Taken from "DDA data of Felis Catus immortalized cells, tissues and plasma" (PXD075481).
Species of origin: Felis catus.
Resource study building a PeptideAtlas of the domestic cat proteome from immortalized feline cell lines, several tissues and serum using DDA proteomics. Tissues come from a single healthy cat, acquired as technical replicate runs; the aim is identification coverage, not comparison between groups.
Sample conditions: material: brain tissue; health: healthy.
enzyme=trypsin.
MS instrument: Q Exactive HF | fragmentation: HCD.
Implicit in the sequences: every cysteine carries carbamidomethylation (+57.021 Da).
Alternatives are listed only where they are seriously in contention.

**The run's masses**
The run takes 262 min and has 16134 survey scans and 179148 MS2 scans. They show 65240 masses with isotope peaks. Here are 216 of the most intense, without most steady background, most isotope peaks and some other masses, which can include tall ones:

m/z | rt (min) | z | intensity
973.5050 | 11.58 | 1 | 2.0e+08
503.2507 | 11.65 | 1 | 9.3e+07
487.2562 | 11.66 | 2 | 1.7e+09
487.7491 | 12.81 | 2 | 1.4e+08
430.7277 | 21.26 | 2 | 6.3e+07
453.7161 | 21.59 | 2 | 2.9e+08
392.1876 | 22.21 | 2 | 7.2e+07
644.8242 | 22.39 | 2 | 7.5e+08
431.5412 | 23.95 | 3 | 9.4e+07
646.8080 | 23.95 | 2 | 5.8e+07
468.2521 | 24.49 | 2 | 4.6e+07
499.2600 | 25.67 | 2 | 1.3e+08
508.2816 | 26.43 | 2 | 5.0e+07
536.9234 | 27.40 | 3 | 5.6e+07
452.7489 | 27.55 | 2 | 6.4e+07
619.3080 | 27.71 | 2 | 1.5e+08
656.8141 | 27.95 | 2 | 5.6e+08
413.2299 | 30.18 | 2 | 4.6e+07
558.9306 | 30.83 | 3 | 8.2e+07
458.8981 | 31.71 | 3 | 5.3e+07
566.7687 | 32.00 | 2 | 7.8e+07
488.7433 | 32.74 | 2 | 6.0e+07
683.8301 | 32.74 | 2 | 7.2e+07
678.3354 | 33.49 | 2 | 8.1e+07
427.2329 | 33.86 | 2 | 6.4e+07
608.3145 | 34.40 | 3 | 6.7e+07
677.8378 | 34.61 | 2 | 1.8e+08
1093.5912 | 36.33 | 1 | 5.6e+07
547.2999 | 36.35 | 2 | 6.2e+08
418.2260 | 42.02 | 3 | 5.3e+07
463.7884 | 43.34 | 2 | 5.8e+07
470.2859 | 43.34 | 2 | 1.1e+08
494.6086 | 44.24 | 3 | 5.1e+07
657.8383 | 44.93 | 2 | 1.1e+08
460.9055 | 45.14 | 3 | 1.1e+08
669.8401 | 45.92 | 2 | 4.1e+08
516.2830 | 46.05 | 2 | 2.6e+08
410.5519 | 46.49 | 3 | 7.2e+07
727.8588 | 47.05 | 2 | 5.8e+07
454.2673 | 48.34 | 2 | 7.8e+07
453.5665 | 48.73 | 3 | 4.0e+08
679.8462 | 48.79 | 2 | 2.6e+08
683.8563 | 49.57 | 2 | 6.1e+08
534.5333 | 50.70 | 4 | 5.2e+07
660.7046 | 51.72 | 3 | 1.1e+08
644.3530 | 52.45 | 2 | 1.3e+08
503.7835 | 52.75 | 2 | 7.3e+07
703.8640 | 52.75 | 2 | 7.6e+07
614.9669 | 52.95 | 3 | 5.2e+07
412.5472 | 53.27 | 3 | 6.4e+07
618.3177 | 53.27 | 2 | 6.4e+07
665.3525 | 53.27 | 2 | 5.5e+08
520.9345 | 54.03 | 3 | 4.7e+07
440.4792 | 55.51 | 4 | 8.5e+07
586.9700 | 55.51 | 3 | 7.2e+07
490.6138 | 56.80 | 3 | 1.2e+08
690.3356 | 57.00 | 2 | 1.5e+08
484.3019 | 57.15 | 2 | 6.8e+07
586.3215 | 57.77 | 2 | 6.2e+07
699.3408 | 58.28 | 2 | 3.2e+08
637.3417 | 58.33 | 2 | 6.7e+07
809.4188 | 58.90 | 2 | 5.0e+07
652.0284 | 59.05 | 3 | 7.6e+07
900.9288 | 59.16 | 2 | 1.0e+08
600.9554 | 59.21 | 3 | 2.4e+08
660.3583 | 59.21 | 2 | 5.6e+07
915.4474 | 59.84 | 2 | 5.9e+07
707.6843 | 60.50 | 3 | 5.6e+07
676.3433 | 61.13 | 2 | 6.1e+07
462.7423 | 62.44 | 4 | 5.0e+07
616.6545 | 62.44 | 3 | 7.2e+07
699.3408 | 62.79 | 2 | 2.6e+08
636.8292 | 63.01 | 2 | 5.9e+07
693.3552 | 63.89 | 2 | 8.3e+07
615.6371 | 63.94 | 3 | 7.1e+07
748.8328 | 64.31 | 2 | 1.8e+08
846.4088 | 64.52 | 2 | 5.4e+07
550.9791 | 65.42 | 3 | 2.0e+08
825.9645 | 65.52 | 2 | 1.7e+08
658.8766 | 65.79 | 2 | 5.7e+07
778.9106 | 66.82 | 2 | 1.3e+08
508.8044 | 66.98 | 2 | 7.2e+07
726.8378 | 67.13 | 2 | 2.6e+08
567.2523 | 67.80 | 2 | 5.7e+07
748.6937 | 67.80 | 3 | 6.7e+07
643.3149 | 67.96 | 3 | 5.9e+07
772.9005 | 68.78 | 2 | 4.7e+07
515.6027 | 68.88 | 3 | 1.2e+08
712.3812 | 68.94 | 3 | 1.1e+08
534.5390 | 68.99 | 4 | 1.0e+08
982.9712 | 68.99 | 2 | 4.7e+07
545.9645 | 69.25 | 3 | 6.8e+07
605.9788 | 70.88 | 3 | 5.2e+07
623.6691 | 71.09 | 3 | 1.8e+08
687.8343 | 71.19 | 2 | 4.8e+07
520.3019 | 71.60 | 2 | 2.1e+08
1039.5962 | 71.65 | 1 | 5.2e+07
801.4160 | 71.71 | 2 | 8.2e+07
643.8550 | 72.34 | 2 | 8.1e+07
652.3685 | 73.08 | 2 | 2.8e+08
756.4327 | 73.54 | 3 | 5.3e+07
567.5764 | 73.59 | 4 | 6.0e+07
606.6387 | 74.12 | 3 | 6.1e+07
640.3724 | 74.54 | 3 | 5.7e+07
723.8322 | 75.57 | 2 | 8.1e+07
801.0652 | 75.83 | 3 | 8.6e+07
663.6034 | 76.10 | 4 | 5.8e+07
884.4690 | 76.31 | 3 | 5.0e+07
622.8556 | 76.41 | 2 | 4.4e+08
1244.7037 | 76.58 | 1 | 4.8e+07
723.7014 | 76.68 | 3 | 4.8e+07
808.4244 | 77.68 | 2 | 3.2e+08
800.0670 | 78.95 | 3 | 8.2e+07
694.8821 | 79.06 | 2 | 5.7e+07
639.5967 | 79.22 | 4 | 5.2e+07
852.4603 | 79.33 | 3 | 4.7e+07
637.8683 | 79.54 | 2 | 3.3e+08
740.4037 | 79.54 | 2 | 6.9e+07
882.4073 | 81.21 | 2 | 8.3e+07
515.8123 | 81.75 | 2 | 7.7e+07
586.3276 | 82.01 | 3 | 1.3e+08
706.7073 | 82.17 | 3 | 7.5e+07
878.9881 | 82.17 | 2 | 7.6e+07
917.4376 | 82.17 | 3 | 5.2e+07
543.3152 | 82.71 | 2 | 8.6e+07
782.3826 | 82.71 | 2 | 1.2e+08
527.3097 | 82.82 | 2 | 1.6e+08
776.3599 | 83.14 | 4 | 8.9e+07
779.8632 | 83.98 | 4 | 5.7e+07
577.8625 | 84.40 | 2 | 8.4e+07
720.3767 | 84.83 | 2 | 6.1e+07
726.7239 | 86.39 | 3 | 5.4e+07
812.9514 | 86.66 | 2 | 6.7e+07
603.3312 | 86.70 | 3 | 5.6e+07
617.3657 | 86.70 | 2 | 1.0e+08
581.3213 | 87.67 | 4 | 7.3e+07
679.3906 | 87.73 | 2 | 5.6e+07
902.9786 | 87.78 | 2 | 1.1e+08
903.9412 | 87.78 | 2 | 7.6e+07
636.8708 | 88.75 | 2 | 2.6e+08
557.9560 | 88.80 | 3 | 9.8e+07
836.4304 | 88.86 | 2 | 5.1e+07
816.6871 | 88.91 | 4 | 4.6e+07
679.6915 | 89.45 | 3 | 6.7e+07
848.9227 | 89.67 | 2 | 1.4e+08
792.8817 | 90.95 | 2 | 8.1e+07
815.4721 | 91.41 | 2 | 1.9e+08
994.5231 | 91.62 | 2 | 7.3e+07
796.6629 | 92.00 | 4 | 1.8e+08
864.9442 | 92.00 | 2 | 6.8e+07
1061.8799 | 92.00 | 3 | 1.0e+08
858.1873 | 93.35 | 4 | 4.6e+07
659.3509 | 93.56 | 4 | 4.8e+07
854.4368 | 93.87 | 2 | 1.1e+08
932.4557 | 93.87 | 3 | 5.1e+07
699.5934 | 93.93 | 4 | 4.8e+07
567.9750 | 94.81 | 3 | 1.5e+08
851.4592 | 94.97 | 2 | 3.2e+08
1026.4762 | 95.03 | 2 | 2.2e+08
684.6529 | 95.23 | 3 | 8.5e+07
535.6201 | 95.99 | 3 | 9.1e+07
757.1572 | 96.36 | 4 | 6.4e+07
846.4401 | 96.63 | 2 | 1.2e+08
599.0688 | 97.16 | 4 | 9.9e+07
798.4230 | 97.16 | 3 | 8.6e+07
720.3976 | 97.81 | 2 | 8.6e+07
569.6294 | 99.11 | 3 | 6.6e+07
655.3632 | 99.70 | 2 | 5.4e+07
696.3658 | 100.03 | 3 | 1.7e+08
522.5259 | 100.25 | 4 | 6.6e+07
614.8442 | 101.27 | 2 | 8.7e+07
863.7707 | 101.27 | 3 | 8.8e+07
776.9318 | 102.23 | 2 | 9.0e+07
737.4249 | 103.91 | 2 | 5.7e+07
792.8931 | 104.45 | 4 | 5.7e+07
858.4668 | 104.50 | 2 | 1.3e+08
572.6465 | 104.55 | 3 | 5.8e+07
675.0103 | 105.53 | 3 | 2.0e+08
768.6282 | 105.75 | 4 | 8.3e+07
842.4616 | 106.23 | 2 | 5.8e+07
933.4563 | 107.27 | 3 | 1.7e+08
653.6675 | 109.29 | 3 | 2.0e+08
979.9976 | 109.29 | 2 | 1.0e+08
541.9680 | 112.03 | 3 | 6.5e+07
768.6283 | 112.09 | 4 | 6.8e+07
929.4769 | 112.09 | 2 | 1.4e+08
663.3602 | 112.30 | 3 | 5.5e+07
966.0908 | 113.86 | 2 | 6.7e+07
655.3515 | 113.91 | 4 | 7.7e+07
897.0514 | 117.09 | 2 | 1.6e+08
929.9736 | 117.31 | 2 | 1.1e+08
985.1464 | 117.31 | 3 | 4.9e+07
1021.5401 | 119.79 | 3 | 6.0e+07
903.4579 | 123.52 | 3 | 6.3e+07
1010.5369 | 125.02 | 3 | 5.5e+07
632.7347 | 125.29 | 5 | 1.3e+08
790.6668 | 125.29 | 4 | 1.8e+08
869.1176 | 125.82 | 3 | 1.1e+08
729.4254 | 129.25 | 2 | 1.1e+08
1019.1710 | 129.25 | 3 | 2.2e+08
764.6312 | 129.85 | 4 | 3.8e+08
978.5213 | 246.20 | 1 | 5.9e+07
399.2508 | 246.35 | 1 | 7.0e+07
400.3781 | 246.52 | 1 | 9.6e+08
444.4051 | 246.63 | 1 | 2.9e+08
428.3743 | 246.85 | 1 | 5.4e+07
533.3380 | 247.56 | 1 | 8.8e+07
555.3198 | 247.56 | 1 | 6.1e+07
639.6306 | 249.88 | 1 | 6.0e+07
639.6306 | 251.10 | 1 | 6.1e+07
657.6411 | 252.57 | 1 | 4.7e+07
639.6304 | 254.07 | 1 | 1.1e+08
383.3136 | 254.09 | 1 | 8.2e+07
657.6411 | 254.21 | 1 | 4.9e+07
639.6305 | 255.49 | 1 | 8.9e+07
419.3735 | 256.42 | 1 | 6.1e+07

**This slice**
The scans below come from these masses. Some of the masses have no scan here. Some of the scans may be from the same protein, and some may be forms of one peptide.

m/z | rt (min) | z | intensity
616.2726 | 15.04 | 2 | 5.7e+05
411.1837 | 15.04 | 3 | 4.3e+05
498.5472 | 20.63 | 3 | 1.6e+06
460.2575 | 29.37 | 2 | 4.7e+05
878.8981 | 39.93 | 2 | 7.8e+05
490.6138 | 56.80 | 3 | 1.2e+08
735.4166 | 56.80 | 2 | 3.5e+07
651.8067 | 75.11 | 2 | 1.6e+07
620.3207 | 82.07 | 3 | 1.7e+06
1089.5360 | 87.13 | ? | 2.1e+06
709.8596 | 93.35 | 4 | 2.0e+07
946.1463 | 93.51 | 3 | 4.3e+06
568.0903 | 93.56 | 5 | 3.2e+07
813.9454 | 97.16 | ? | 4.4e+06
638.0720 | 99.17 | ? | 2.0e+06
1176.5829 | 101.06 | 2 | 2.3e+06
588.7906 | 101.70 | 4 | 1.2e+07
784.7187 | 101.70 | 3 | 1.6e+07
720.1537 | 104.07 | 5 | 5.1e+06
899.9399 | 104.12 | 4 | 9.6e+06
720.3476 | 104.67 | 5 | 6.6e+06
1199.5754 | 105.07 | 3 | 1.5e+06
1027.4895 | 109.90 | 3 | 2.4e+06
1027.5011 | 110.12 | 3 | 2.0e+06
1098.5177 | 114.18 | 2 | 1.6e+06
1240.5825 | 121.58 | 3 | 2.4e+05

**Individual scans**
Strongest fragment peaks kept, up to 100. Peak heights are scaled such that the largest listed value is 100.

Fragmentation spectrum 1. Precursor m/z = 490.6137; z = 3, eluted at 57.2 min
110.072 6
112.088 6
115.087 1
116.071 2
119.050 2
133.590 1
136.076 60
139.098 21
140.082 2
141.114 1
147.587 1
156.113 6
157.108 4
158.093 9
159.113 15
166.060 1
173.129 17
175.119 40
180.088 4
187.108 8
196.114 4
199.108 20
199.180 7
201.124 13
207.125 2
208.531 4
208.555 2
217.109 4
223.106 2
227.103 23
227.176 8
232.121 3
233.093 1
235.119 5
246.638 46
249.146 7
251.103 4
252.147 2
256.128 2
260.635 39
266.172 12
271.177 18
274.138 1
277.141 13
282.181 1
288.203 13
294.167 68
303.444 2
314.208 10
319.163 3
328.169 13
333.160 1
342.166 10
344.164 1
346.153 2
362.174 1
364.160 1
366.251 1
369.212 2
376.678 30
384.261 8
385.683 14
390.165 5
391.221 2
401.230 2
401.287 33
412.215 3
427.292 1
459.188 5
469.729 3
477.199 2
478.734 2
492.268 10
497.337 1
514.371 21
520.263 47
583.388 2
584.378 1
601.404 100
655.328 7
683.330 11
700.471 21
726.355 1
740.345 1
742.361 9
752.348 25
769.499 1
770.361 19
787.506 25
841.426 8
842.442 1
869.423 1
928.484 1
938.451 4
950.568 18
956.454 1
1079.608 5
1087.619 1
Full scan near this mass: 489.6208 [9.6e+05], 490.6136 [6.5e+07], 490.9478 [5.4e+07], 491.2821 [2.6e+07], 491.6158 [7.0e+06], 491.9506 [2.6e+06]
ID: RHPEYSVSLLLR (almost certain, 99%)
Explained peaks: y1 = 175.119 | y2 = 288.203 | y3 = 401.287 | y4 = 514.371 | y5 = 601.404 | y6 = 700.471 | y7 = 787.506 | y8 = 950.568 | y9 = 1079.608 | b2 = 294.167 | b2 2+ = 147.587 | b3 = 391.221 | b3 2+ = 196.114 | b4 = 520.263 | b4 2+ = 260.635 | b5 = 683.330 | b5 2+ = 342.166 | b6 = 770.361 | b6 2+ = 385.683 | b7 = 869.423 | b8 = 956.454 | b8 2+ = 478.734 | y1-H2O = 157.108 | y1-NH3 = 158.093 | y2-NH3 = 271.177 | y3-NH3 = 384.261 | y5-H2O = 583.388 | y5-NH3 = 584.378 | y7-H2O = 769.499 | b2-NH3 = 277.141 | b3-H2O 2+ = 187.108 | b5-H2O 2+ = 333.160 | b6-H2O = 752.348 | b6-H2O 2+ = 376.678 | b8-H2O = 938.451 | b8-H2O 2+ = 469.729 | a2 = 266.172 | a4 = 492.268 | a5 = 655.328 | a6 = 742.361 | int SL-CO = 173.129 | int PE-CO = 199.108 | int LL-CO = 199.180 | int SL = 201.124 | int HP-CO = 207.125 | int YS-CO = 223.106 | int PE = 227.103 | int LL = 227.176 | int YS-H2O = 233.093 | int HP = 235.119 | int YS = 251.103 | int SVS-H2O = 256.128 | int SVS = 274.138 | int SLL = 314.208 | int HPE-H2O = 346.153 | int HPE = 364.160 | int PEY = 390.165 | int SLLL = 427.292 | int PEYS = 477.199 | H immonium = 110.072 | R-NH3 immonium = 112.088 | Y immonium = 136.076

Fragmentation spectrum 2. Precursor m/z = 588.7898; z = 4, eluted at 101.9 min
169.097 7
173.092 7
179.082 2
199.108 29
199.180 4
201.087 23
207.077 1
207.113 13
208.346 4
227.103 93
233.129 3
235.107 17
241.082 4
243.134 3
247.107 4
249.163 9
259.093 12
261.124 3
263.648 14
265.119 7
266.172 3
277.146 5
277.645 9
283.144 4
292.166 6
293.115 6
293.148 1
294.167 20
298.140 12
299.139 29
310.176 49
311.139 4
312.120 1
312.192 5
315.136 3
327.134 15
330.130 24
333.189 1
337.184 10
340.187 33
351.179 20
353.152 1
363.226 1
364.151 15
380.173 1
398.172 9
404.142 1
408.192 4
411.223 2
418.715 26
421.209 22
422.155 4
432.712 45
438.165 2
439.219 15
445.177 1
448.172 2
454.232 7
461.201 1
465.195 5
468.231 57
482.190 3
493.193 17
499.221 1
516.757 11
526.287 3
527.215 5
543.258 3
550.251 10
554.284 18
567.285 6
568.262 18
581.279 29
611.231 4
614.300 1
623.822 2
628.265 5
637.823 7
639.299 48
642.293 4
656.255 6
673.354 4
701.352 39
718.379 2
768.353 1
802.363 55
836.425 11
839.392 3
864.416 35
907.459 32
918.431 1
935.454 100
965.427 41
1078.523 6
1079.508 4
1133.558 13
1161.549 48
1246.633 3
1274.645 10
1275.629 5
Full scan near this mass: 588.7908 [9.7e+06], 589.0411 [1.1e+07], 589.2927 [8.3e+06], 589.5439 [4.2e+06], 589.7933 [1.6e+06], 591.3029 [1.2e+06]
ID: RHPYFYAPELLYYAEEYK (almost certain, 99%)
Explained peaks: y2 = 310.176 | y3 = 439.219 | y4 = 568.262 | y5 = 639.299 | y6 = 802.363 | y7 = 965.427 | b2 = 294.167 | b4 = 554.284 | b4 2+ = 277.645 | b5 = 701.352 | b5 2+ = 351.179 | b6 = 864.416 | b6 2+ = 432.712 | b7 = 935.454 | b7 2+ = 468.231 | b8 2+ = 516.757 | b9 = 1161.549 | b9 2+ = 581.279 | b10 = 1274.645 | b10 2+ = 637.823 | y2-H2O = 292.166 | y2-NH3 = 293.148 | y3-H2O = 421.209 | y4-H2O = 550.251 | b7-NH3 = 918.431 | a2 = 266.172 | a3 = 363.226 | a4 = 526.287 | a5 = 673.354 | a6 = 836.425 | a7 = 907.459 | a9 = 1133.558 | a10 = 1246.633 | int AP = 169.097 | int AE-CO = 173.092 | int PE-CO = 199.108 | int AE = 201.087 | int YA-CO = 207.113 | int PE = 227.103 | int PY-CO = 233.129 | int YA = 235.107 | int EE-H2O = 241.082 | int EL = 243.134 | int EE = 259.093 | int PY = 261.124 | int EY-CO = 265.119 | int YF-CO = 283.144 | int EY = 293.115 | int APE = 298.140 | int YY-CO = 299.139 | int YF = 311.139 | int AEE-H2O = 312.120 | int YY = 327.134 | int AEE = 330.130 | int PEL = 340.187 | int YAE = 364.151 | int YYA = 398.172 | int PYF = 408.192 | int APEL = 411.223 | int EEY = 422.155 | int YAPE = 461.201 | int YAEE = 493.193 | int YYAE = 527.215 | int PYFYA = 642.293

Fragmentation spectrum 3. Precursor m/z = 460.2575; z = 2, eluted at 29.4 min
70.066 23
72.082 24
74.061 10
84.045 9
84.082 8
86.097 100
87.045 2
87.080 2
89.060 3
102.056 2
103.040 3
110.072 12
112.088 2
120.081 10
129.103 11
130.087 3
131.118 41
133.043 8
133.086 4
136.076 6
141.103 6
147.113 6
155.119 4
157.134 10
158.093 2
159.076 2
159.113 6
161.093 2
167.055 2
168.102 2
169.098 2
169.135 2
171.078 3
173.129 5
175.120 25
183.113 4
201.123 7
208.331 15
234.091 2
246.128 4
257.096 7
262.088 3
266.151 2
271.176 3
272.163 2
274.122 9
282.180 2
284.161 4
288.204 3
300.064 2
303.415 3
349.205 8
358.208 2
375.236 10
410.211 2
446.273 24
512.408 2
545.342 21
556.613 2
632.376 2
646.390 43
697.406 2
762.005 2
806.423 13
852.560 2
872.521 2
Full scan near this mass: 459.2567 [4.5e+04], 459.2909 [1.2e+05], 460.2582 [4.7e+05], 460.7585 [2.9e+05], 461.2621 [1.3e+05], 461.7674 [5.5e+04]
ID: LCTVASLR (almost certain, 99%)
Explained peaks: y1 = 175.120 | y2 = 288.204 | y3 = 375.236 | y4 = 446.273 | y5 = 545.342 | y6 = 646.390 | y7 = 806.423 | b2 = 274.122 | y1-NH3 = 158.093 | y2-NH3 = 271.176 | y3-NH3 = 358.208 | a2 = 246.128 | int AS = 159.076 | int TV-CO = 173.129 | int TV-H2O = 183.113 | int TV = 201.123 | int CT-CO = 234.091 | int CT = 262.088 | int TVA = 272.163 | V immonium = 72.082 | T immonium = 74.061 | L/I immonium = 86.097 | R-NH3 immonium = 112.088 | C(cam) immonium = 133.043

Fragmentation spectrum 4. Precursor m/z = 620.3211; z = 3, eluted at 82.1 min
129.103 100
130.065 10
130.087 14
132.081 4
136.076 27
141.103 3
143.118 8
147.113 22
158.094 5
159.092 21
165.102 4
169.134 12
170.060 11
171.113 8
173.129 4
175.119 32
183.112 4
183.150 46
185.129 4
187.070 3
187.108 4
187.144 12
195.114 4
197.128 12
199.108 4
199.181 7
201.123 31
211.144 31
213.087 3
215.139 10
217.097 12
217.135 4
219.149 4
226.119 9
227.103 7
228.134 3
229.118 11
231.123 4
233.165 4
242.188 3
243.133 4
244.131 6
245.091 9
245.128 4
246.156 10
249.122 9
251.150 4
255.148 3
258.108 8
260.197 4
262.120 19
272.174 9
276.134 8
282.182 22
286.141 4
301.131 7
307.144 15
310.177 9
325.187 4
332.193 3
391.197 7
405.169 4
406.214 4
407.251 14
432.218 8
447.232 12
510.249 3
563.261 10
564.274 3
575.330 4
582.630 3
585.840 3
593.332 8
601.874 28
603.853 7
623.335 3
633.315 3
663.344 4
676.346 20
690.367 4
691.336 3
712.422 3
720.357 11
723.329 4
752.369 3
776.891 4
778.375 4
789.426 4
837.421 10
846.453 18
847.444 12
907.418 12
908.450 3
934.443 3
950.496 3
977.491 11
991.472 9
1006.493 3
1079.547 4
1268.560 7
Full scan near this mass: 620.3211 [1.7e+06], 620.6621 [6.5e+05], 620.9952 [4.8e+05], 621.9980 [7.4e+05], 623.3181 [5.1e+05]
ID: LPPLAVDFVEDKEVCK (highly likely, 95%)
Explained peaks: y1 = 147.113 | y2 = 307.144 | y3 = 406.214 | y5 = 663.344 | y6 = 778.375 | y7 = 907.418 | y8 = 1006.493 | y15 3+ = 582.630 | b2 = 211.144 | y1-H2O = 129.103 | y1-NH3 = 130.087 | a2 = 183.150
Likely also present: FKDIFQEIFDKHYK, charge 3, m/z 619.99; its peaks: y2 = 310.177 | b3 = 391.197 | y3 = 447.232 | y4 = 575.330 | y6 = 837.421 | b7 = 908.450 | y8 = 1079.547

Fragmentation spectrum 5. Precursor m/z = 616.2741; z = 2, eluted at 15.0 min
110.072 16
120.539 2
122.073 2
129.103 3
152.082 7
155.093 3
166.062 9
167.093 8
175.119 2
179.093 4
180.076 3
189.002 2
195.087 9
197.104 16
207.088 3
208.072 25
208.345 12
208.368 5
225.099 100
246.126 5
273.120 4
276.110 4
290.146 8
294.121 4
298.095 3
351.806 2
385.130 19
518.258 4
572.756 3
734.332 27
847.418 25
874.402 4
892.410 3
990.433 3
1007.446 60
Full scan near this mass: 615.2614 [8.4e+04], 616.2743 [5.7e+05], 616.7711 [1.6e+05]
ID: SHCISEVERD (almost certain, 99%)
Explained peaks: y2 = 290.146 | y4 = 518.258 | y6 = 734.332 | y7 = 847.418 | y8 = 1007.446 | y9 2+ = 572.756 | b2 = 225.099 | b3 = 385.130 | y2-NH3 = 273.120 | b2-H2O = 207.088 | a2 = 197.104 | int HC = 298.095 | H immonium = 110.072

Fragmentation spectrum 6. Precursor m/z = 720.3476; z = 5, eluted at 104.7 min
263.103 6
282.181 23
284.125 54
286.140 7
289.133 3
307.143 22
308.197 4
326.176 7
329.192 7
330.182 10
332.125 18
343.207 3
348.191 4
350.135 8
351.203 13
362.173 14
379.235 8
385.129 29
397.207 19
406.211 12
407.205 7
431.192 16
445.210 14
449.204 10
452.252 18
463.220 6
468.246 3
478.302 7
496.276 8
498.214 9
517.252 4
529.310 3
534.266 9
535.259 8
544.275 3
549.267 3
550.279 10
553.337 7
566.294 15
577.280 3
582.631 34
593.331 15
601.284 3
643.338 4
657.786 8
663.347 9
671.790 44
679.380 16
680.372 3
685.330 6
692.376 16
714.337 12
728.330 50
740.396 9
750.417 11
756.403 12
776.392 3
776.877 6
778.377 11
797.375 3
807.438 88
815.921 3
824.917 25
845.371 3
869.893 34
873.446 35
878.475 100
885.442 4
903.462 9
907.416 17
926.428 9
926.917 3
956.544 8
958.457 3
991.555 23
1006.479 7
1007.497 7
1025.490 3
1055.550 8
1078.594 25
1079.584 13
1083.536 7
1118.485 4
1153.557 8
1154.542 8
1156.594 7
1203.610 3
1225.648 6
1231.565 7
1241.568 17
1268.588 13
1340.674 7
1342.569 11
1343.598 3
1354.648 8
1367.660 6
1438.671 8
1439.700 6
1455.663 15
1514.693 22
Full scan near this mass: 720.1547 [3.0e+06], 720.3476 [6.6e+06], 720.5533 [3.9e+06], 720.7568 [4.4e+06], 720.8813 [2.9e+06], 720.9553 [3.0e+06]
ID: SHCISEVERDELPADLPPLAVDFVEDKEVCK selected as M+1 (almost certain, 99%)
Explained peaks: y2 = 307.143 | y3 = 406.211 | y4 = 535.259 | y5 = 663.347 | y6 = 778.377 | y7 = 907.416 | y8 = 1006.479 | y9 = 1153.557 | y9 2+ = 577.280 | y10 = 1268.588 | y11 = 1367.660 | y12 = 1438.671 | y13 2+ = 776.392 | y14 2+ = 824.917 | y14 3+ = 550.279 | y15 2+ = 873.446 | y15 3+ = 582.631 | b3 = 385.129 | b4 = 498.214 | b11 = 1342.569 | b11 2+ = 671.790 | b12 = 1455.663 | b12 2+ = 728.330 | b15 2+ = 869.893 | b16 2+ = 926.428 | y2-H2O = 289.133 | y4-H2O = 517.252 | y7-H2O 2+ = 445.210 | y14-H2O 2+ = 815.921 | b5-H2O 2+ = 284.125 | int LPA = 282.181 | int AVD = 286.140 | int LPP = 308.197 | int VDF = 362.173 | int PPLA = 379.235 | int LPAD = 397.207 | int PPLAV = 478.302 | int PLAVD = 496.276 | int PPLAVD = 593.331

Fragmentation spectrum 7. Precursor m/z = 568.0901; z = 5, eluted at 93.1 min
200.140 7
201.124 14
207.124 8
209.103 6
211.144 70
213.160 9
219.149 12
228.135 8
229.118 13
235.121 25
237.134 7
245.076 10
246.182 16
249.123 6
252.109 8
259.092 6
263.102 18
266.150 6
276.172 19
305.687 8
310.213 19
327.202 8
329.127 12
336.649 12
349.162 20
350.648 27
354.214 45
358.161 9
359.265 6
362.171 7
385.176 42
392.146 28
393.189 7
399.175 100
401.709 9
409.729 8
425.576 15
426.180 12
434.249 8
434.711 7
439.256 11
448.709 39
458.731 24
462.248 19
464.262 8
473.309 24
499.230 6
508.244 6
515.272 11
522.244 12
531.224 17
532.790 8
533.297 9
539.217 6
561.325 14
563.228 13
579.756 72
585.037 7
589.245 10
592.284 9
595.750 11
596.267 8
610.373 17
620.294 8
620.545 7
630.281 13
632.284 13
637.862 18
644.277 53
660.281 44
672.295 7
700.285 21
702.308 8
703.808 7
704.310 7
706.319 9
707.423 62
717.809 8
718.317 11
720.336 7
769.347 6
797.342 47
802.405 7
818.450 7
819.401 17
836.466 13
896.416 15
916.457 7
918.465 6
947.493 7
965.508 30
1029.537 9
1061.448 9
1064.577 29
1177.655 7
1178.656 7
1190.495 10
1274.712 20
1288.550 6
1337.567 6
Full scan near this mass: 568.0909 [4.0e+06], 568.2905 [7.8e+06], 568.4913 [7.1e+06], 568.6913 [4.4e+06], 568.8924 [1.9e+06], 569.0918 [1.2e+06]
ID: PPACYAHVFDEFKPLVEEPHNLVK (almost certain, 99%)
Explained peaks: y2 = 246.182 | y3 = 359.265 | y4 = 473.309 | y5 = 610.373 | y5 2+ = 305.687 | y6 = 707.423 | y6 2+ = 354.214 | y7 = 836.466 | y8 = 965.508 | y9 = 1064.577 | y9 2+ = 532.790 | y10 = 1177.655 | y11 = 1274.712 | y11 2+ = 637.862 | y11 3+ = 425.576 | b3 = 266.150 | b4 = 426.180 | b5 = 589.245 | b6 = 660.281 | b7 = 797.342 | b7 2+ = 399.175 | b8 = 896.416 | b8 2+ = 448.709 | b9 2+ = 522.244 | b10 2+ = 579.756 | b11 2+ = 644.277 | b12 2+ = 717.809 | y7-H2O = 818.450 | y7-H2O 2+ = 409.729 | y8-H2O = 947.493 | a6 = 632.284 | a7 = 769.347 | int NL-CO = 200.140 | int VE-CO = 201.124 | int PH-CO = 207.124 | int AH = 209.103 | int PL = 211.144 | int LV = 213.160 | int NL = 228.135 | int VE = 229.118 | int PH = 235.121 | int HV = 237.134 | int DE = 245.076 | int HN = 252.109 | int EE = 259.092 | int FD = 263.102 | int FK = 276.172 | int PLV = 310.213 | int NLV = 327.202 | int PAC = 329.127 | int PHN = 349.162 | int VEE = 358.161 | int VFD = 362.171 | int FDE = 392.146 | int PLVE = 439.256 | int PHNL = 462.248 | int HNLV = 464.262 | int HVFD = 499.230 | int FDEF = 539.217 | int PACYA = 563.228 | int PACYAH = 700.285 | y9 2+ iso1 = 533.297 | b12 2+ iso1 = 718.317 | y10 iso1 = 1178.656

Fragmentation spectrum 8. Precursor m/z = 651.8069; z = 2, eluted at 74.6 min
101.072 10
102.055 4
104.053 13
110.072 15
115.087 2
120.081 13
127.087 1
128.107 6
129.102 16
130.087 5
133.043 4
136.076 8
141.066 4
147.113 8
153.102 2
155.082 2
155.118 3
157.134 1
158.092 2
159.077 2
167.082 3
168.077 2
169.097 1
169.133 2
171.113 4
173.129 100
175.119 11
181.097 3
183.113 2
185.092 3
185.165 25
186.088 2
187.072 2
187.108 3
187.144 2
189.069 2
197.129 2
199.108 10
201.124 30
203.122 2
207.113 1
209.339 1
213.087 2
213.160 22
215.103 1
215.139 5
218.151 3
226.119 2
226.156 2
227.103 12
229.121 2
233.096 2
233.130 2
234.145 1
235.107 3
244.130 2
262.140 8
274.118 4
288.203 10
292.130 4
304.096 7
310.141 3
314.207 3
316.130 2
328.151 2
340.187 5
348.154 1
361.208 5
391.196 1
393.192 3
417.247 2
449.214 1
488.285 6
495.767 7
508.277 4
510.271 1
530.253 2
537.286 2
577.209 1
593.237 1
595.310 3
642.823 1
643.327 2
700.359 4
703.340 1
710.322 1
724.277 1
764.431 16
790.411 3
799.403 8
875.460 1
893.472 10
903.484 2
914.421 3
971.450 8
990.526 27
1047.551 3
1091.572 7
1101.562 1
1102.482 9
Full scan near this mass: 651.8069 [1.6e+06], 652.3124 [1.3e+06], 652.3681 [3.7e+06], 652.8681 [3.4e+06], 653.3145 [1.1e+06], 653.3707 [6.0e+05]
ID: TVMGDFGSFVDK (almost certain, 99%)
Explained peaks: y1 = 147.113 | y2 = 262.140 | y3 = 361.208 | y4 = 508.277 | y5 = 595.310 | y7 = 799.403 | y8 = 914.421 | y9 = 971.450 | y10 = 1102.482 | b2 = 201.124 | y1-H2O = 129.102 | y1-NH3 = 130.087 | y2-H2O = 244.130 | y7-H2O 2+ = 391.196 | b2-H2O = 183.113 | a2 = 173.129 | int FGS-H2O = 274.118 | int FGS = 292.130 | int MGD = 304.096 | M immonium = 104.053 | F immonium = 120.081
Likely also present: VLTPELYAELR, charge 2, m/z 652.37; its peaks: y1 = 175.119 | b2 = 213.160 | y2 = 288.203 | b3 = 314.207 | y3 = 417.247 | y4 = 488.285 | y6 = 764.431 | y7 = 893.472 | y8 = 990.526 | y9 = 1091.572

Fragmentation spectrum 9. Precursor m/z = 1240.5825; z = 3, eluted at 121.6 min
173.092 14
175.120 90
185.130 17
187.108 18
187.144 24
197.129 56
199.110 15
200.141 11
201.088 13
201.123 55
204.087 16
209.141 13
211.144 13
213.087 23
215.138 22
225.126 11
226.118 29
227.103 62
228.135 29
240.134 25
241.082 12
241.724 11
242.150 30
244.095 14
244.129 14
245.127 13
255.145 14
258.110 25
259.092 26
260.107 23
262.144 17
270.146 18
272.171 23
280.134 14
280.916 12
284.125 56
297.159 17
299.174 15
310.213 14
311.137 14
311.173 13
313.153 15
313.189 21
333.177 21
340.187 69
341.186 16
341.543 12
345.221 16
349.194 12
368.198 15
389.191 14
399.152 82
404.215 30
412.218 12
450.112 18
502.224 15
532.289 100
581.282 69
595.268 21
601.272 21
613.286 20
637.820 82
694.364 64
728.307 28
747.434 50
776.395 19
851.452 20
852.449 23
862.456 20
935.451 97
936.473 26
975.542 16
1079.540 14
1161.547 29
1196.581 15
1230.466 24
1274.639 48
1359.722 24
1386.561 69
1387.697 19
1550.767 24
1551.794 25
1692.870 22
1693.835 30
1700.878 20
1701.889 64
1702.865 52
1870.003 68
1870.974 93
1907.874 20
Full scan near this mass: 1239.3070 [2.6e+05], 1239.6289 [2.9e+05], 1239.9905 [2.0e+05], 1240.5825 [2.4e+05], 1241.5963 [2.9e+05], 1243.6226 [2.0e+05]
Relative to scan 2, the neutral mass is about 1367.60 Da heavier. Shared peaks include that scan's b7, b9, b9 2+, b10 and b10 2+.
ID: RHPYFYAPELLYYAEEYKGVFTECCEAADK (highly likely, 90%)
Explained peaks: y2 = 262.144 | y3 = 333.177 | y4 = 404.215 | y10 = 1230.466 | y12 = 1386.561 | b7 = 935.451 | b9 = 1161.547 | b9 2+ = 581.282 | b10 = 1274.639 | b10 2+ = 637.820 | b11 = 1387.697 | b11 2+ = 694.364 | b12 = 1550.767 | y2-H2O = 244.129 | b3-H2O 2+ = 187.108 | a11 = 1359.722 | int AAD = 258.110 | int PEL = 340.187 | int ECC = 450.112

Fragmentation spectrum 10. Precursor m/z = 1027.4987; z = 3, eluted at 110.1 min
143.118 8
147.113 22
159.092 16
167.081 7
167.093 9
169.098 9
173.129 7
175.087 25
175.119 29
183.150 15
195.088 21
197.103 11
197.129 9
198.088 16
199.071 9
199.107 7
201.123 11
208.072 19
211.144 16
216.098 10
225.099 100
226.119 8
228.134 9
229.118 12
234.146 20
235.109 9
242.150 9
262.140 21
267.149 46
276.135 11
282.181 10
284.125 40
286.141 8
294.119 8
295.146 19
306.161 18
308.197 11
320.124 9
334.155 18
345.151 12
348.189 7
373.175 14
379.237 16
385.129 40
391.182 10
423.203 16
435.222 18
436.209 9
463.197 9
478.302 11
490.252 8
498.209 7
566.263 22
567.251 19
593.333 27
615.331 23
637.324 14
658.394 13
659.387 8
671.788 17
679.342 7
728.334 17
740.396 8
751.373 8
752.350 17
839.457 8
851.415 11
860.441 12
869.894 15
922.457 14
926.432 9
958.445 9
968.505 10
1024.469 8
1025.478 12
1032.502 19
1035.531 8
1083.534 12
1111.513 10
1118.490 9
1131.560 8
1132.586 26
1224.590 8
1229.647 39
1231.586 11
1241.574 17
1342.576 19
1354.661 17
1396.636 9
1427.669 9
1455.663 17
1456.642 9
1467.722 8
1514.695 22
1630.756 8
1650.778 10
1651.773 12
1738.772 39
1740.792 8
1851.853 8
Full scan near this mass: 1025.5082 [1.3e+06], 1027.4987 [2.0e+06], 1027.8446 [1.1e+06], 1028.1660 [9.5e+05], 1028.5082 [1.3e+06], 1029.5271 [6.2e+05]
ID: SHCISEVERDELPADLPPLAVDFVEDK (almost certain, 99%)
Explained peaks: y1 = 147.113 | y2 = 262.140 | y3 = 391.182 | y4 = 490.252 | y5 = 637.324 | y6 = 752.350 | y7 = 851.415 | y8 = 922.457 | y9 = 1035.531 | y10 = 1132.586 | y11 = 1229.647 | y11 2+ = 615.331 | b2 = 225.099 | b3 = 385.129 | b4 = 498.209 | b11 = 1342.576 | b11 2+ = 671.788 | b12 = 1455.663 | b12 2+ = 728.334 | b15 = 1738.772 | b15 2+ = 869.894 | b16 = 1851.853 | b16 2+ = 926.432 | b26 2+ = 1467.722 | y3-H2O = 373.175 | b5-H2O 2+ = 284.125 | a2 = 197.103 | a12 = 1427.669 | int LPA = 282.181 | int AVD = 286.141 | int LPP = 308.197 | int PPLA = 379.237 | int PPLAV = 478.302 | int PPLAVD = 593.333
Likely also present: FFQSFGDLSSADAIMSNSK, charge 2, m/z 1026.48; its peaks: y2 = 234.146 | b2 = 295.146 | y3 = 348.189 | b3 = 423.203 | y4 = 435.222 | y5 = 566.263 | y6 = 679.342

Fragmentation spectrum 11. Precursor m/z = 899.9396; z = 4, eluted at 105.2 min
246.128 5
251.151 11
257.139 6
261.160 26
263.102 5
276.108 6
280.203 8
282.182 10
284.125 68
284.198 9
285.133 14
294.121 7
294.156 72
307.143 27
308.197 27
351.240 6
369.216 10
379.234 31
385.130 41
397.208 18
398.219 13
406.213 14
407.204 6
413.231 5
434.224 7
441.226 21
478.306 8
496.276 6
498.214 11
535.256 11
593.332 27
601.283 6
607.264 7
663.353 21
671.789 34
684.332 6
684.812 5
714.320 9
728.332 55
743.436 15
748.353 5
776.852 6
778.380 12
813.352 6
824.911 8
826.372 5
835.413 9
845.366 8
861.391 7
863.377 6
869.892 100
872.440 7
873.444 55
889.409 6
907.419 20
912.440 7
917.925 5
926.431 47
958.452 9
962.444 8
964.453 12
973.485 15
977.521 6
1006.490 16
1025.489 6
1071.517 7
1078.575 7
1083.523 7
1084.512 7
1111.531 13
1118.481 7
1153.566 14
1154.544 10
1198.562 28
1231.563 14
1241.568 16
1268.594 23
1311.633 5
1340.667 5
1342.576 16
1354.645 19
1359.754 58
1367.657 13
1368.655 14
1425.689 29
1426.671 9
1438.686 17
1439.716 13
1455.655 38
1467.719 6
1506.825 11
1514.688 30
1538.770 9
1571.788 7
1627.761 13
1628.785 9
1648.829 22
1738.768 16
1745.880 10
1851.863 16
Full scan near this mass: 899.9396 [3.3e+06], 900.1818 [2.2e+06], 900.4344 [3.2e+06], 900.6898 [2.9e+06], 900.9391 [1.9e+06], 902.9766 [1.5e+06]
Compared with scan 10, this peptide measures about 516.26 Da heavier. Recurring here: scan 10's b11 2+, b12, b12 2+, b15, b15 2+, b16, b16 2+ and b26 2+. Moved by the same mass: that scan's y1 to 663.353 (y5 here), y2 to 778.380 (y6 here), y3 to 907.419 (y7 here), y4 to 1006.490 (y8 here), y5 to 1153.566 (y9 here).
ID: SHCISEVERDELPADLPPLAVDFVEDKEVCK (almost certain, 99%)
Explained peaks: y2 = 307.143 | y3 = 406.213 | y4 = 535.256 | y5 = 663.353 | y6 = 778.380 | y7 = 907.419 | y8 = 1006.490 | y9 = 1153.566 | y10 = 1268.594 | y11 = 1367.657 | y11 2+ = 684.332 | y12 = 1438.686 | y14 = 1648.829 | y14 2+ = 824.911 | y15 = 1745.880 | y15 2+ = 873.444 | b3 = 385.130 | b4 = 498.214 | b7 = 813.352 | b10 2+ = 607.264 | b11 = 1342.576 | b11 2+ = 671.789 | b12 = 1455.655 | b12 2+ = 728.332 | b13 2+ = 776.852 | b15 = 1738.768 | b15 2+ = 869.892 | b16 = 1851.863 | b16 2+ = 926.431 | b26 2+ = 1467.719 | y7-H2O = 889.409 | b5-H2O 2+ = 284.125 | b15-NH3 2+ = 861.391 | b16-NH3 2+ = 917.925 | b19-NH3 2+ = 1071.517 | int DF = 263.102 | int LPA = 282.182 | int LAV = 284.198 | int LPP = 308.197 | int PPLA = 379.234 | int LPAD = 397.208 | int PPLAV = 478.306 | int PLAVD = 496.276 | int PPLAVD = 593.332 | y11 iso1 = 1368.655

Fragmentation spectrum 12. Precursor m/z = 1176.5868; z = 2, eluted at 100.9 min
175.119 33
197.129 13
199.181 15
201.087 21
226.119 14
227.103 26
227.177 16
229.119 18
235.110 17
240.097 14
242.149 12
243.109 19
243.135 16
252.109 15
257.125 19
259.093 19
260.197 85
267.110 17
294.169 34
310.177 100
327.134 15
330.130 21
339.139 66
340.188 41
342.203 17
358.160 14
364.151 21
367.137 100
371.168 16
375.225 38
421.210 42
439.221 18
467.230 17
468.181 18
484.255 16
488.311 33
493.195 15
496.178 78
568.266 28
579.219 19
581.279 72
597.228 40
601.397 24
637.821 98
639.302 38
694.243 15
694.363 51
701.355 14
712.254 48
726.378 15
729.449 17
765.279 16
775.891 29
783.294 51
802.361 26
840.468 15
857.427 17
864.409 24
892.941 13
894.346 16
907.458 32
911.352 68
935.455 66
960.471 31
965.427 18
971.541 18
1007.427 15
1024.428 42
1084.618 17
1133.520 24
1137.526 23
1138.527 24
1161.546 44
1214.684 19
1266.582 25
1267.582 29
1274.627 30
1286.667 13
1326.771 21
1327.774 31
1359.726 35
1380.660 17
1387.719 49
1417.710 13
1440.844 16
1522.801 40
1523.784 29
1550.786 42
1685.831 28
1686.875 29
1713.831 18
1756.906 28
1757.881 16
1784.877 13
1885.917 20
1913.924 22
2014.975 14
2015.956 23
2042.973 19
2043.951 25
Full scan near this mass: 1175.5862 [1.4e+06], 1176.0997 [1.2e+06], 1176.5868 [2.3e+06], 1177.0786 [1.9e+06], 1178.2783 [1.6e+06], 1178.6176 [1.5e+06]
The same neutral mass as scan 2, in a different charge state. Shared peaks include scan 2's b10, b10 2+, y2, y3, y4, y5, y6 and y7.
ID: RHPYFYAPELLYYAEEYK (almost certain, 99%)
Explained peaks: y2 = 310.177 | y3 = 439.221 | y4 = 568.266 | y5 = 639.302 | y6 = 802.361 | y7 = 965.427 | y11 = 1417.710 | b2 = 294.169 | b5 = 701.355 | b6 = 864.409 | b7 = 935.455 | b9 = 1161.546 | b9 2+ = 581.279 | b10 = 1274.627 | b10 2+ = 637.821 | b11 = 1387.719 | b11 2+ = 694.363 | b12 = 1550.786 | b12 2+ = 775.891 | b13 = 1713.831 | b13 2+ = 857.427 | b14 = 1784.877 | b14 2+ = 892.941 | b15 = 1913.924 | b16 = 2042.973 | y3-H2O = 421.210 | a7 = 907.458 | a11 = 1359.726 | a16 = 2014.975 | int AEE = 330.130 | int PEL = 340.188 | int YAE = 364.151 | int YAEE = 493.195

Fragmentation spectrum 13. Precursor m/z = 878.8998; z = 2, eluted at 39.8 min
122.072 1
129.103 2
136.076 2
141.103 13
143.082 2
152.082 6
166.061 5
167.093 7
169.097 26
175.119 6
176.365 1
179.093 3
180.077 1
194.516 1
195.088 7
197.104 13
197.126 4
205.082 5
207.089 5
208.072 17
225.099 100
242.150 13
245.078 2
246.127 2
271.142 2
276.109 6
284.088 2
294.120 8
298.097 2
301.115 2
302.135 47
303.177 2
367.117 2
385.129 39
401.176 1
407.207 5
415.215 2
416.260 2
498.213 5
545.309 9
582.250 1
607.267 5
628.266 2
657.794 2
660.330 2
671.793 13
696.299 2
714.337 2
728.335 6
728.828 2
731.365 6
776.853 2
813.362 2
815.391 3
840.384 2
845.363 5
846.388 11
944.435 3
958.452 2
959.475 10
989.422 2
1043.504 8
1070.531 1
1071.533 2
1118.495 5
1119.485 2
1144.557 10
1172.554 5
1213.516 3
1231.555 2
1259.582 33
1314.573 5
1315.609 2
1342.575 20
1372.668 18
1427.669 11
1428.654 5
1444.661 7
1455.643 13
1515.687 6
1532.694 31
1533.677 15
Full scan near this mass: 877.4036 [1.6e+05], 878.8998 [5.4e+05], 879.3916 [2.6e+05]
Against scan 5, this peptide measures about 525.25 Da heavier. The peaks in common include that scan's b2 and b3. Moved by the same mass: that scan's y2 to 815.391 (y7 here), y4 to 1043.504 (y9 here), y6 to 1259.582 (y11 here), y7 to 1372.668 (y12 here), y8 to 1532.694 (y13 here).
ID: SHCISEVERDELPAD (almost certain, 99%)
Explained peaks: y2 = 205.082 | y3 = 302.135 | y4 = 415.215 | y7 = 815.391 | y8 = 944.435 | y9 = 1043.504 | y10 = 1172.554 | y11 = 1259.582 | y12 = 1372.668 | y13 = 1532.694 | b2 = 225.099 | b3 = 385.129 | b4 = 498.213 | b7 = 813.362 | b10 = 1213.516 | b10 2+ = 607.267 | b11 = 1342.575 | b11 2+ = 671.793 | b12 = 1455.643 | b12 2+ = 728.335 | b13 2+ = 776.853 | y13-NH3 = 1515.687 | b2-H2O = 207.089 | b3-H2O = 367.117 | a2 = 197.104 | a11 = 1314.573 | a12 = 1427.669 | int PA-CO = 141.103 | int PA = 169.097 | int DE = 245.078 | int HC = 298.097 | int ERD = 401.176

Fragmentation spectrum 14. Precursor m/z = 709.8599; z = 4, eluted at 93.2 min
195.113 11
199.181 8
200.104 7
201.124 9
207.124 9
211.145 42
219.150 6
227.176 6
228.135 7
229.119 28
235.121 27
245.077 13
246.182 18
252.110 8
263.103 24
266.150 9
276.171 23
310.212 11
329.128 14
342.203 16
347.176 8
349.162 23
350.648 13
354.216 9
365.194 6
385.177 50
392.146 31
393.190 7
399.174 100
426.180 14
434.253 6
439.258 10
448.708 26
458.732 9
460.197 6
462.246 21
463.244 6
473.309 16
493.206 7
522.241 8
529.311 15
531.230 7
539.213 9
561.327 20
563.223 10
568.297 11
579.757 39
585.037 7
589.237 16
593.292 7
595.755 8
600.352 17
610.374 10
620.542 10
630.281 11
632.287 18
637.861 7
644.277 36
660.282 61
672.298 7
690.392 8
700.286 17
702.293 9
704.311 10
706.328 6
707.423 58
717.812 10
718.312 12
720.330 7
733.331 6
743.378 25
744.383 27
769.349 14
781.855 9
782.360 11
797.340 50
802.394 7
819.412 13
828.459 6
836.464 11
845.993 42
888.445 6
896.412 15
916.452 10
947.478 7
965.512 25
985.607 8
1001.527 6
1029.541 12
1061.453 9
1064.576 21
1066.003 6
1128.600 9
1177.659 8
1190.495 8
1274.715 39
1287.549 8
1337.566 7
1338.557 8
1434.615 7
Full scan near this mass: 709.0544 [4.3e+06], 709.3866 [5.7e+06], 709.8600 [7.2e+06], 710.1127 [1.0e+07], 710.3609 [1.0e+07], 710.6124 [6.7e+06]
The same neutral mass as scan 7, in a different charge state and at about the same time. Recurring here: that scan's y6, y6 2+, y7, y8, y9, y10, y11 and y11 2+.
ID: PPACYAHVFDEFKPLVEEPHNLVK (almost certain, 99%)
Explained peaks: y2 = 246.182 | y4 = 473.309 | y5 = 610.374 | y6 = 707.423 | y6 2+ = 354.216 | y7 = 836.464 | y8 = 965.512 | y9 = 1064.576 | y10 = 1177.659 | y11 = 1274.715 | y11 2+ = 637.861 | b2 = 195.113 | b3 = 266.150 | b4 = 426.180 | b6 = 660.282 | b7 = 797.340 | b7 2+ = 399.174 | b8 = 896.412 | b8 2+ = 448.708 | b9 2+ = 522.241 | b10 2+ = 579.757 | b11 = 1287.549 | b11 2+ = 644.277 | b12 = 1434.615 | b12 2+ = 717.812 | b13 2+ = 781.855 | y6-NH3 = 690.392 | a6 = 632.287 | a7 = 769.349 | int VE-CO = 201.124 | int PH-CO = 207.124 | int PL = 211.145 | int NL = 228.135 | int VE = 229.119 | int PH = 235.121 | int DE = 245.077 | int HN = 252.110 | int FD = 263.103 | int FK = 276.171 | int PLV = 310.212 | int PAC = 329.128 | int LVE = 342.203 | int PHN = 349.162 | int HNL = 365.194 | int FDE = 392.146 | int PLVE = 439.258 | int PHNL = 462.246 | int EEPH = 493.206 | int FDEF = 539.213 | int PLVEE = 568.297 | int PACYAH = 700.286 | b12 2+ iso1 = 718.312 | b13 2+ iso1 = 782.360

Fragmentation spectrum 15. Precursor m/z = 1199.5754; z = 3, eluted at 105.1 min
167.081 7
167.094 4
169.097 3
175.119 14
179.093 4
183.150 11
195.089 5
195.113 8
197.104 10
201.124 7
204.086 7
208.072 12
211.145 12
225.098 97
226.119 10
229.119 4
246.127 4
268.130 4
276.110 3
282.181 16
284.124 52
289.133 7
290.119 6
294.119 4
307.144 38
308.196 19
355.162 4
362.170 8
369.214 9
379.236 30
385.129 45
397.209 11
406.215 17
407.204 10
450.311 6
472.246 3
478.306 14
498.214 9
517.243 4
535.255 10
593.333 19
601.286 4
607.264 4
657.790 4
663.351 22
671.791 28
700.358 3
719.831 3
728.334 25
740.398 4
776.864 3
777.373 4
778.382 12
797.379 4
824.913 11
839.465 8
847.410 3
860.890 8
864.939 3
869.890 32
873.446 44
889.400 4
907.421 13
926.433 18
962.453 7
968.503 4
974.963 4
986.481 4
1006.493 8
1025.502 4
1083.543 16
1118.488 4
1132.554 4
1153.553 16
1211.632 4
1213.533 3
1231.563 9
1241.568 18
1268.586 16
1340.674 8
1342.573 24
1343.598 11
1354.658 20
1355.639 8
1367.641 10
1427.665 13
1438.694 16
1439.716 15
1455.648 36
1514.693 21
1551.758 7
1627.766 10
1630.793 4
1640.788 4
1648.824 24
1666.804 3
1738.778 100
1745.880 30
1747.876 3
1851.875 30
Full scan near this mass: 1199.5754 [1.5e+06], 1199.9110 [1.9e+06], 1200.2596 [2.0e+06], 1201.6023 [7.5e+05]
The same neutral mass as scan 11, in a different charge state and at about the same time. The peaks in common include that scan's y9, y10, y11, y12, y14, y14 2+, y15 and y15 2+.
ID: SHCISEVERDELPADLPPLAVDFVEDKEVCK (almost certain, 99%)
Explained peaks: y2 = 307.144 | y3 = 406.215 | y4 = 535.255 | y4 2+ = 268.130 | y5 = 663.351 | y6 = 778.382 | y7 = 907.421 | y8 = 1006.493 | y9 = 1153.553 | y10 = 1268.586 | y11 = 1367.641 | y12 = 1438.694 | y13 = 1551.758 | y14 = 1648.824 | y14 2+ = 824.913 | y15 = 1745.880 | y15 2+ = 873.446 | b2 = 225.098 | b3 = 385.129 | b4 = 498.214 | b10 = 1213.533 | b10 2+ = 607.264 | b11 = 1342.573 | b11 2+ = 671.791 | b12 = 1455.648 | b12 2+ = 728.334 | b13 2+ = 776.864 | b15 = 1738.778 | b15 2+ = 869.890 | b16 = 1851.875 | b16 2+ = 926.433 | b17 2+ = 974.963 | y2-H2O = 289.133 | y2-NH3 = 290.119 | y4-H2O = 517.243 | y7-H2O = 889.400 | y14-H2O = 1630.793 | y15-NH3 2+ = 864.939 | b5-H2O 2+ = 284.124 | b12-NH3 2+ = 719.831 | b15-H2O 2+ = 860.890 | a2 = 197.104 | a12 = 1427.665 | int PA = 169.097 | int LP-CO = 183.150 | int PP = 195.113 | int IS = 201.124 | int LP = 211.145 | int EV = 229.119 | int LPA = 282.181 | int LPP = 308.196 | int VDF = 362.170 | int PPLA = 379.236 | int LPAD = 397.209 | int PPLAV = 478.306 | int PPLAVD = 593.333

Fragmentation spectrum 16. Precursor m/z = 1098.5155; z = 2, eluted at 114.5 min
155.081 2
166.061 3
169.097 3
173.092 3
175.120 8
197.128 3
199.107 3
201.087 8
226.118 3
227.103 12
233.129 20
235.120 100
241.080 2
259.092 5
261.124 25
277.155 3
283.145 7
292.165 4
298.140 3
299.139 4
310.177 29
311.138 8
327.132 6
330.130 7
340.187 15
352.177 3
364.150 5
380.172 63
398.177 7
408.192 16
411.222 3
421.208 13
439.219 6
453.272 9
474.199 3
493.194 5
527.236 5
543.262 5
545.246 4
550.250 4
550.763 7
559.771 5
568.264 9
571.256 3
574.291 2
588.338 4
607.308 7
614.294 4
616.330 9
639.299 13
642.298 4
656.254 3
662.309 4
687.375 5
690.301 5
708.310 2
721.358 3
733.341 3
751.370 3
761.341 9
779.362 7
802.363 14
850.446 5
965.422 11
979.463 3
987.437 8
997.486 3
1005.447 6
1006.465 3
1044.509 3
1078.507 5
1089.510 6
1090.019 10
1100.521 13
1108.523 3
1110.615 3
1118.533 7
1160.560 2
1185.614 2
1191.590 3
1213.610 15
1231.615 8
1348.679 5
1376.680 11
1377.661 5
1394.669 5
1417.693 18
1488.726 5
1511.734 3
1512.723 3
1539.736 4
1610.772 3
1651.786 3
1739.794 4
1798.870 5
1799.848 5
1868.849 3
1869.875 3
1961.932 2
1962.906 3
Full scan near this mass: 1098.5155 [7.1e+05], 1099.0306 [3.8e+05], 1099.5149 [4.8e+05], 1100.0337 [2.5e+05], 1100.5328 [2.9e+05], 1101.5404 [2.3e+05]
Relative to scan 2, the neutral mass is about 156.11 Da lighter. Shared peaks include that scan's y2, y3, y4, y5, y6 and y7. Shifted by that mass: scan 2's b4 to 398.177 (b3 here), b5 to 545.246 (b4 here), b6 to 708.310 (b5 here), b9 to 1005.447 (b8 here), b10 to 1118.533 (b9 here).
ID: HPYFYAPELLYYAEEYK (almost certain, 99%)
Explained peaks: y2 = 310.177 | y3 = 439.219 | y4 = 568.264 | y5 = 639.299 | y6 = 802.363 | y7 = 965.422 | y8 = 1078.507 | y9 = 1191.590 | y11 = 1417.693 | y12 = 1488.726 | y13 = 1651.786 | y14 = 1798.870 | y15 = 1961.932 | b2 = 235.120 | b3 = 398.177 | b4 = 545.246 | b5 = 708.310 | b6 = 779.362 | b8 = 1005.447 | b9 = 1118.533 | b9 2+ = 559.771 | b10 = 1231.615 | b11 = 1394.669 | y2-H2O = 292.165 | y3-H2O = 421.208 | y4-H2O = 550.250 | b3-H2O = 380.172 | b4-H2O = 527.236 | b5-H2O = 690.301 | b6-H2O = 761.341 | b8-H2O = 987.437 | b9-H2O = 1100.521 | b9-H2O 2+ = 550.763 | b10-H2O = 1213.610 | b10-H2O 2+ = 607.308 | b11-H2O = 1376.680 | b12-H2O = 1539.736 | b13-H2O = 1610.772 | b14-H2O = 1739.794 | b15-H2O = 1868.849 | precursor-H2O 2+ = 1089.510 | precursor-NH3 2+ = 1090.019 | int AP = 169.097 | int AE-CO = 173.092 | int PE-CO = 199.107 | int AE = 201.087 | int PE = 227.103 | int PY-CO = 233.129 | int EE-H2O = 241.080 | int EE = 259.092 | int PY = 261.124 | int LY = 277.155 | int YF-CO = 283.145 | int APE = 298.140 | int YY-CO = 299.139 | int YF = 311.138 | int YY = 327.132 | int AEE = 330.130 | int PEL = 340.187 | int YAE = 364.150 | int PYF = 408.192 | int APEL = 411.222 | int PELL = 453.272 | int YFY = 474.199 | int YAEE = 493.194 | int PYFY = 571.256 | int PELLY = 616.330

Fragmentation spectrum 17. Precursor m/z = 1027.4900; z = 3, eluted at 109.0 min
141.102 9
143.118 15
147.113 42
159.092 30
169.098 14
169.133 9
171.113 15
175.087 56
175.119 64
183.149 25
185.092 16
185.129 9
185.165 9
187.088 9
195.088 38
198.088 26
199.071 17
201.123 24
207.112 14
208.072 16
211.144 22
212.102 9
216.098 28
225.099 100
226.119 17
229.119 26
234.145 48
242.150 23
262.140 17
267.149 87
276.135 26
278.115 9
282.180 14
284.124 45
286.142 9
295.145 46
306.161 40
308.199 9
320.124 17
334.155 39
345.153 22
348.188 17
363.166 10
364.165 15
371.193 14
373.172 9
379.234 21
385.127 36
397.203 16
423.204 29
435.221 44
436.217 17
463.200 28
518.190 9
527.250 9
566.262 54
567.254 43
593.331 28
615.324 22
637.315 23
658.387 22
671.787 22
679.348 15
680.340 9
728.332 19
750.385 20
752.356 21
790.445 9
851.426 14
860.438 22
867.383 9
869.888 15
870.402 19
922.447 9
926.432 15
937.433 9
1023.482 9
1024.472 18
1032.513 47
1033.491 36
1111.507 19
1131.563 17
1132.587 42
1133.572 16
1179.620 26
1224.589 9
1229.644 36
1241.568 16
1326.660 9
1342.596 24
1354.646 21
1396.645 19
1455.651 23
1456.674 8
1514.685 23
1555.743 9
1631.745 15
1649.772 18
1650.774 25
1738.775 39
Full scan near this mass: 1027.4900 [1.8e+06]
Same precursor as scan 10. Recurring here: scan 10's y2, y5, y6, y7, y8, y10, y11 and y11 2+.
ID: SHCISEVERDELPADLPPLAVDFVEDK (almost certain, 99%)
Explained peaks: y1 = 147.113 | y2 = 262.140 | y5 = 637.315 | y6 = 752.356 | y7 = 851.426 | y8 = 922.447 | y10 = 1132.587 | y11 = 1229.644 | y11 2+ = 615.324 | b2 = 225.099 | b3 = 385.127 | b11 2+ = 671.787 | b12 = 1455.651 | b12 2+ = 728.332 | b15 = 1738.775 | b15 2+ = 869.888 | b16 2+ = 926.432 | b18 2+ = 1023.482 | y3-H2O = 373.172 | y3-H2O 2+ = 187.088 | b5-H2O 2+ = 284.124 | int LPA = 282.180 | int AVD = 286.142 | int LPP = 308.199 | int PPLA = 379.234 | int PPLAVD = 593.331
Likely also present: FFQSFGDLSSADAIMSNSK, charge 2, m/z 1026.47; its peaks: y2 = 234.145 | b2 = 295.145 | y3 = 348.188 | b3 = 423.204 | y4 = 435.221 | y5 = 566.262 | y6 = 679.348 | y7 = 750.385

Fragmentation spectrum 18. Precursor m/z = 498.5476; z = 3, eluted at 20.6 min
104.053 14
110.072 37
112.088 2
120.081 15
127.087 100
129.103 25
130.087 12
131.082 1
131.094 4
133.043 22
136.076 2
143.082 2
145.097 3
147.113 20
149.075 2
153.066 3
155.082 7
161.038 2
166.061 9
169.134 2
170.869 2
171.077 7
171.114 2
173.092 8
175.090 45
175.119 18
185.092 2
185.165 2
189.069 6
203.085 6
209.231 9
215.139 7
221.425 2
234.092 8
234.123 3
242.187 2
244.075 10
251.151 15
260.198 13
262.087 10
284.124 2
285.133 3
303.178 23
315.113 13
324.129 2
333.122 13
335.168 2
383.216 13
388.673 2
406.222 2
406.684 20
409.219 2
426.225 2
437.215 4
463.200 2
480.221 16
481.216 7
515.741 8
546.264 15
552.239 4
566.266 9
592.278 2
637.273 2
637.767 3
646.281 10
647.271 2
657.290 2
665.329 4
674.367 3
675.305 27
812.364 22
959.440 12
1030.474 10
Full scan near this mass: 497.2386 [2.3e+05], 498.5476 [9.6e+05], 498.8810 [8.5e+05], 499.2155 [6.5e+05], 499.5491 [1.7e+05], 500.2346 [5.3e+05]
ID: AMCTAFHENEQR (almost certain, 99%)
Explained peaks: y1 = 175.119 | y2 = 303.178 | y4 = 546.264 | y5 = 675.305 | y6 = 812.364 | y6 2+ = 406.684 | y7 = 959.440 | y7 2+ = 480.221 | y8 = 1030.474 | y8 2+ = 515.741 | y9 2+ = 566.266 | y10 2+ = 646.281 | b2 = 203.085 | y5-H2O = 657.290 | y10-H2O 2+ = 637.273 | y10-NH3 2+ = 637.767 | a2 = 175.090 | int TA-CO = 145.097 | int TA-H2O = 155.082 | int TA = 173.092 | int CT-CO = 234.092 | int CT-H2O = 244.075 | int CT = 262.087 | int FH = 285.133 | int CTA-H2O = 315.113 | int CTA = 333.122 | M immonium = 104.053 | H immonium = 110.072 | R-NH3 immonium = 112.088 | F immonium = 120.081 | C(cam) immonium = 133.043

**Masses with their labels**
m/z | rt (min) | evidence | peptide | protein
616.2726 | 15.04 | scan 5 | SHCISEVERD | ALB
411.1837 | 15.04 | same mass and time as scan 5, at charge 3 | SHCISEVERD | ALB
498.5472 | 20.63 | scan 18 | AMCTAFHENEQR | ALB
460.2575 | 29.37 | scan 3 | LCTVASLR | ALB
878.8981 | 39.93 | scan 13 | SHCISEVERDELPAD | ALB
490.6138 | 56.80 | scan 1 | RHPEYSVSLLLR | ALB
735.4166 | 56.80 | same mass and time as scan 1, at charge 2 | RHPEYSVSLLLR | ALB
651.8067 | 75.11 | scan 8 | TVMGDFGSFVDK | ALB
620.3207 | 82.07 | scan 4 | LPPLAVDFVEDKEVCK | ALB
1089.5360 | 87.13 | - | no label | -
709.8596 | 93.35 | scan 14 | PPACYAHVFDEFKPLVEEPHNLVK | ALB
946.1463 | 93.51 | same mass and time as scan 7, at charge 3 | PPACYAHVFDEFKPLVEEPHNLVK | ALB
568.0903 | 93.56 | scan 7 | PPACYAHVFDEFKPLVEEPHNLVK | ALB
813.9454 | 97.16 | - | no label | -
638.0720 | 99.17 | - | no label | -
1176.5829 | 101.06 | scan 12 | RHPYFYAPELLYYAEEYK | ALB
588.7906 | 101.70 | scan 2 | RHPYFYAPELLYYAEEYK | ALB
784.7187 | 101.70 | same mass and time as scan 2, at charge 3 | RHPYFYAPELLYYAEEYK | ALB
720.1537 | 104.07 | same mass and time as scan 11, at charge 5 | SHCISEVERDELPADLPPLAVDFVEDKEVCK | ALB
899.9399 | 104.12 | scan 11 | SHCISEVERDELPADLPPLAVDFVEDKEVCK | ALB
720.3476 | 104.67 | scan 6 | SHCISEVERDELPADLPPLAVDFVEDKEVCK selected as M+1 | ALB
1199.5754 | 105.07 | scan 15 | SHCISEVERDELPADLPPLAVDFVEDKEVCK | ALB
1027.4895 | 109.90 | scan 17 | SHCISEVERDELPADLPPLAVDFVEDK | ALB
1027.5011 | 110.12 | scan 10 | SHCISEVERDELPADLPPLAVDFVEDK | ALB
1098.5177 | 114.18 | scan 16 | HPYFYAPELLYYAEEYK | ALB
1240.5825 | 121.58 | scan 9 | RHPYFYAPELLYYAEEYKGVFTECCEAADK | ALB

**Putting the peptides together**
- Scans 1, 2, 3, 4, 5, 6, 7, 8, 9, 10, 11, 12, 13, 14, 15, 16, 17 and 18: 13 peptides of Albumin (ALB, P49064). These scans cover residues 98-105, 146-157, 169-198, 311-341, 361-372, 390-413 and 570-581 of its 608 residues.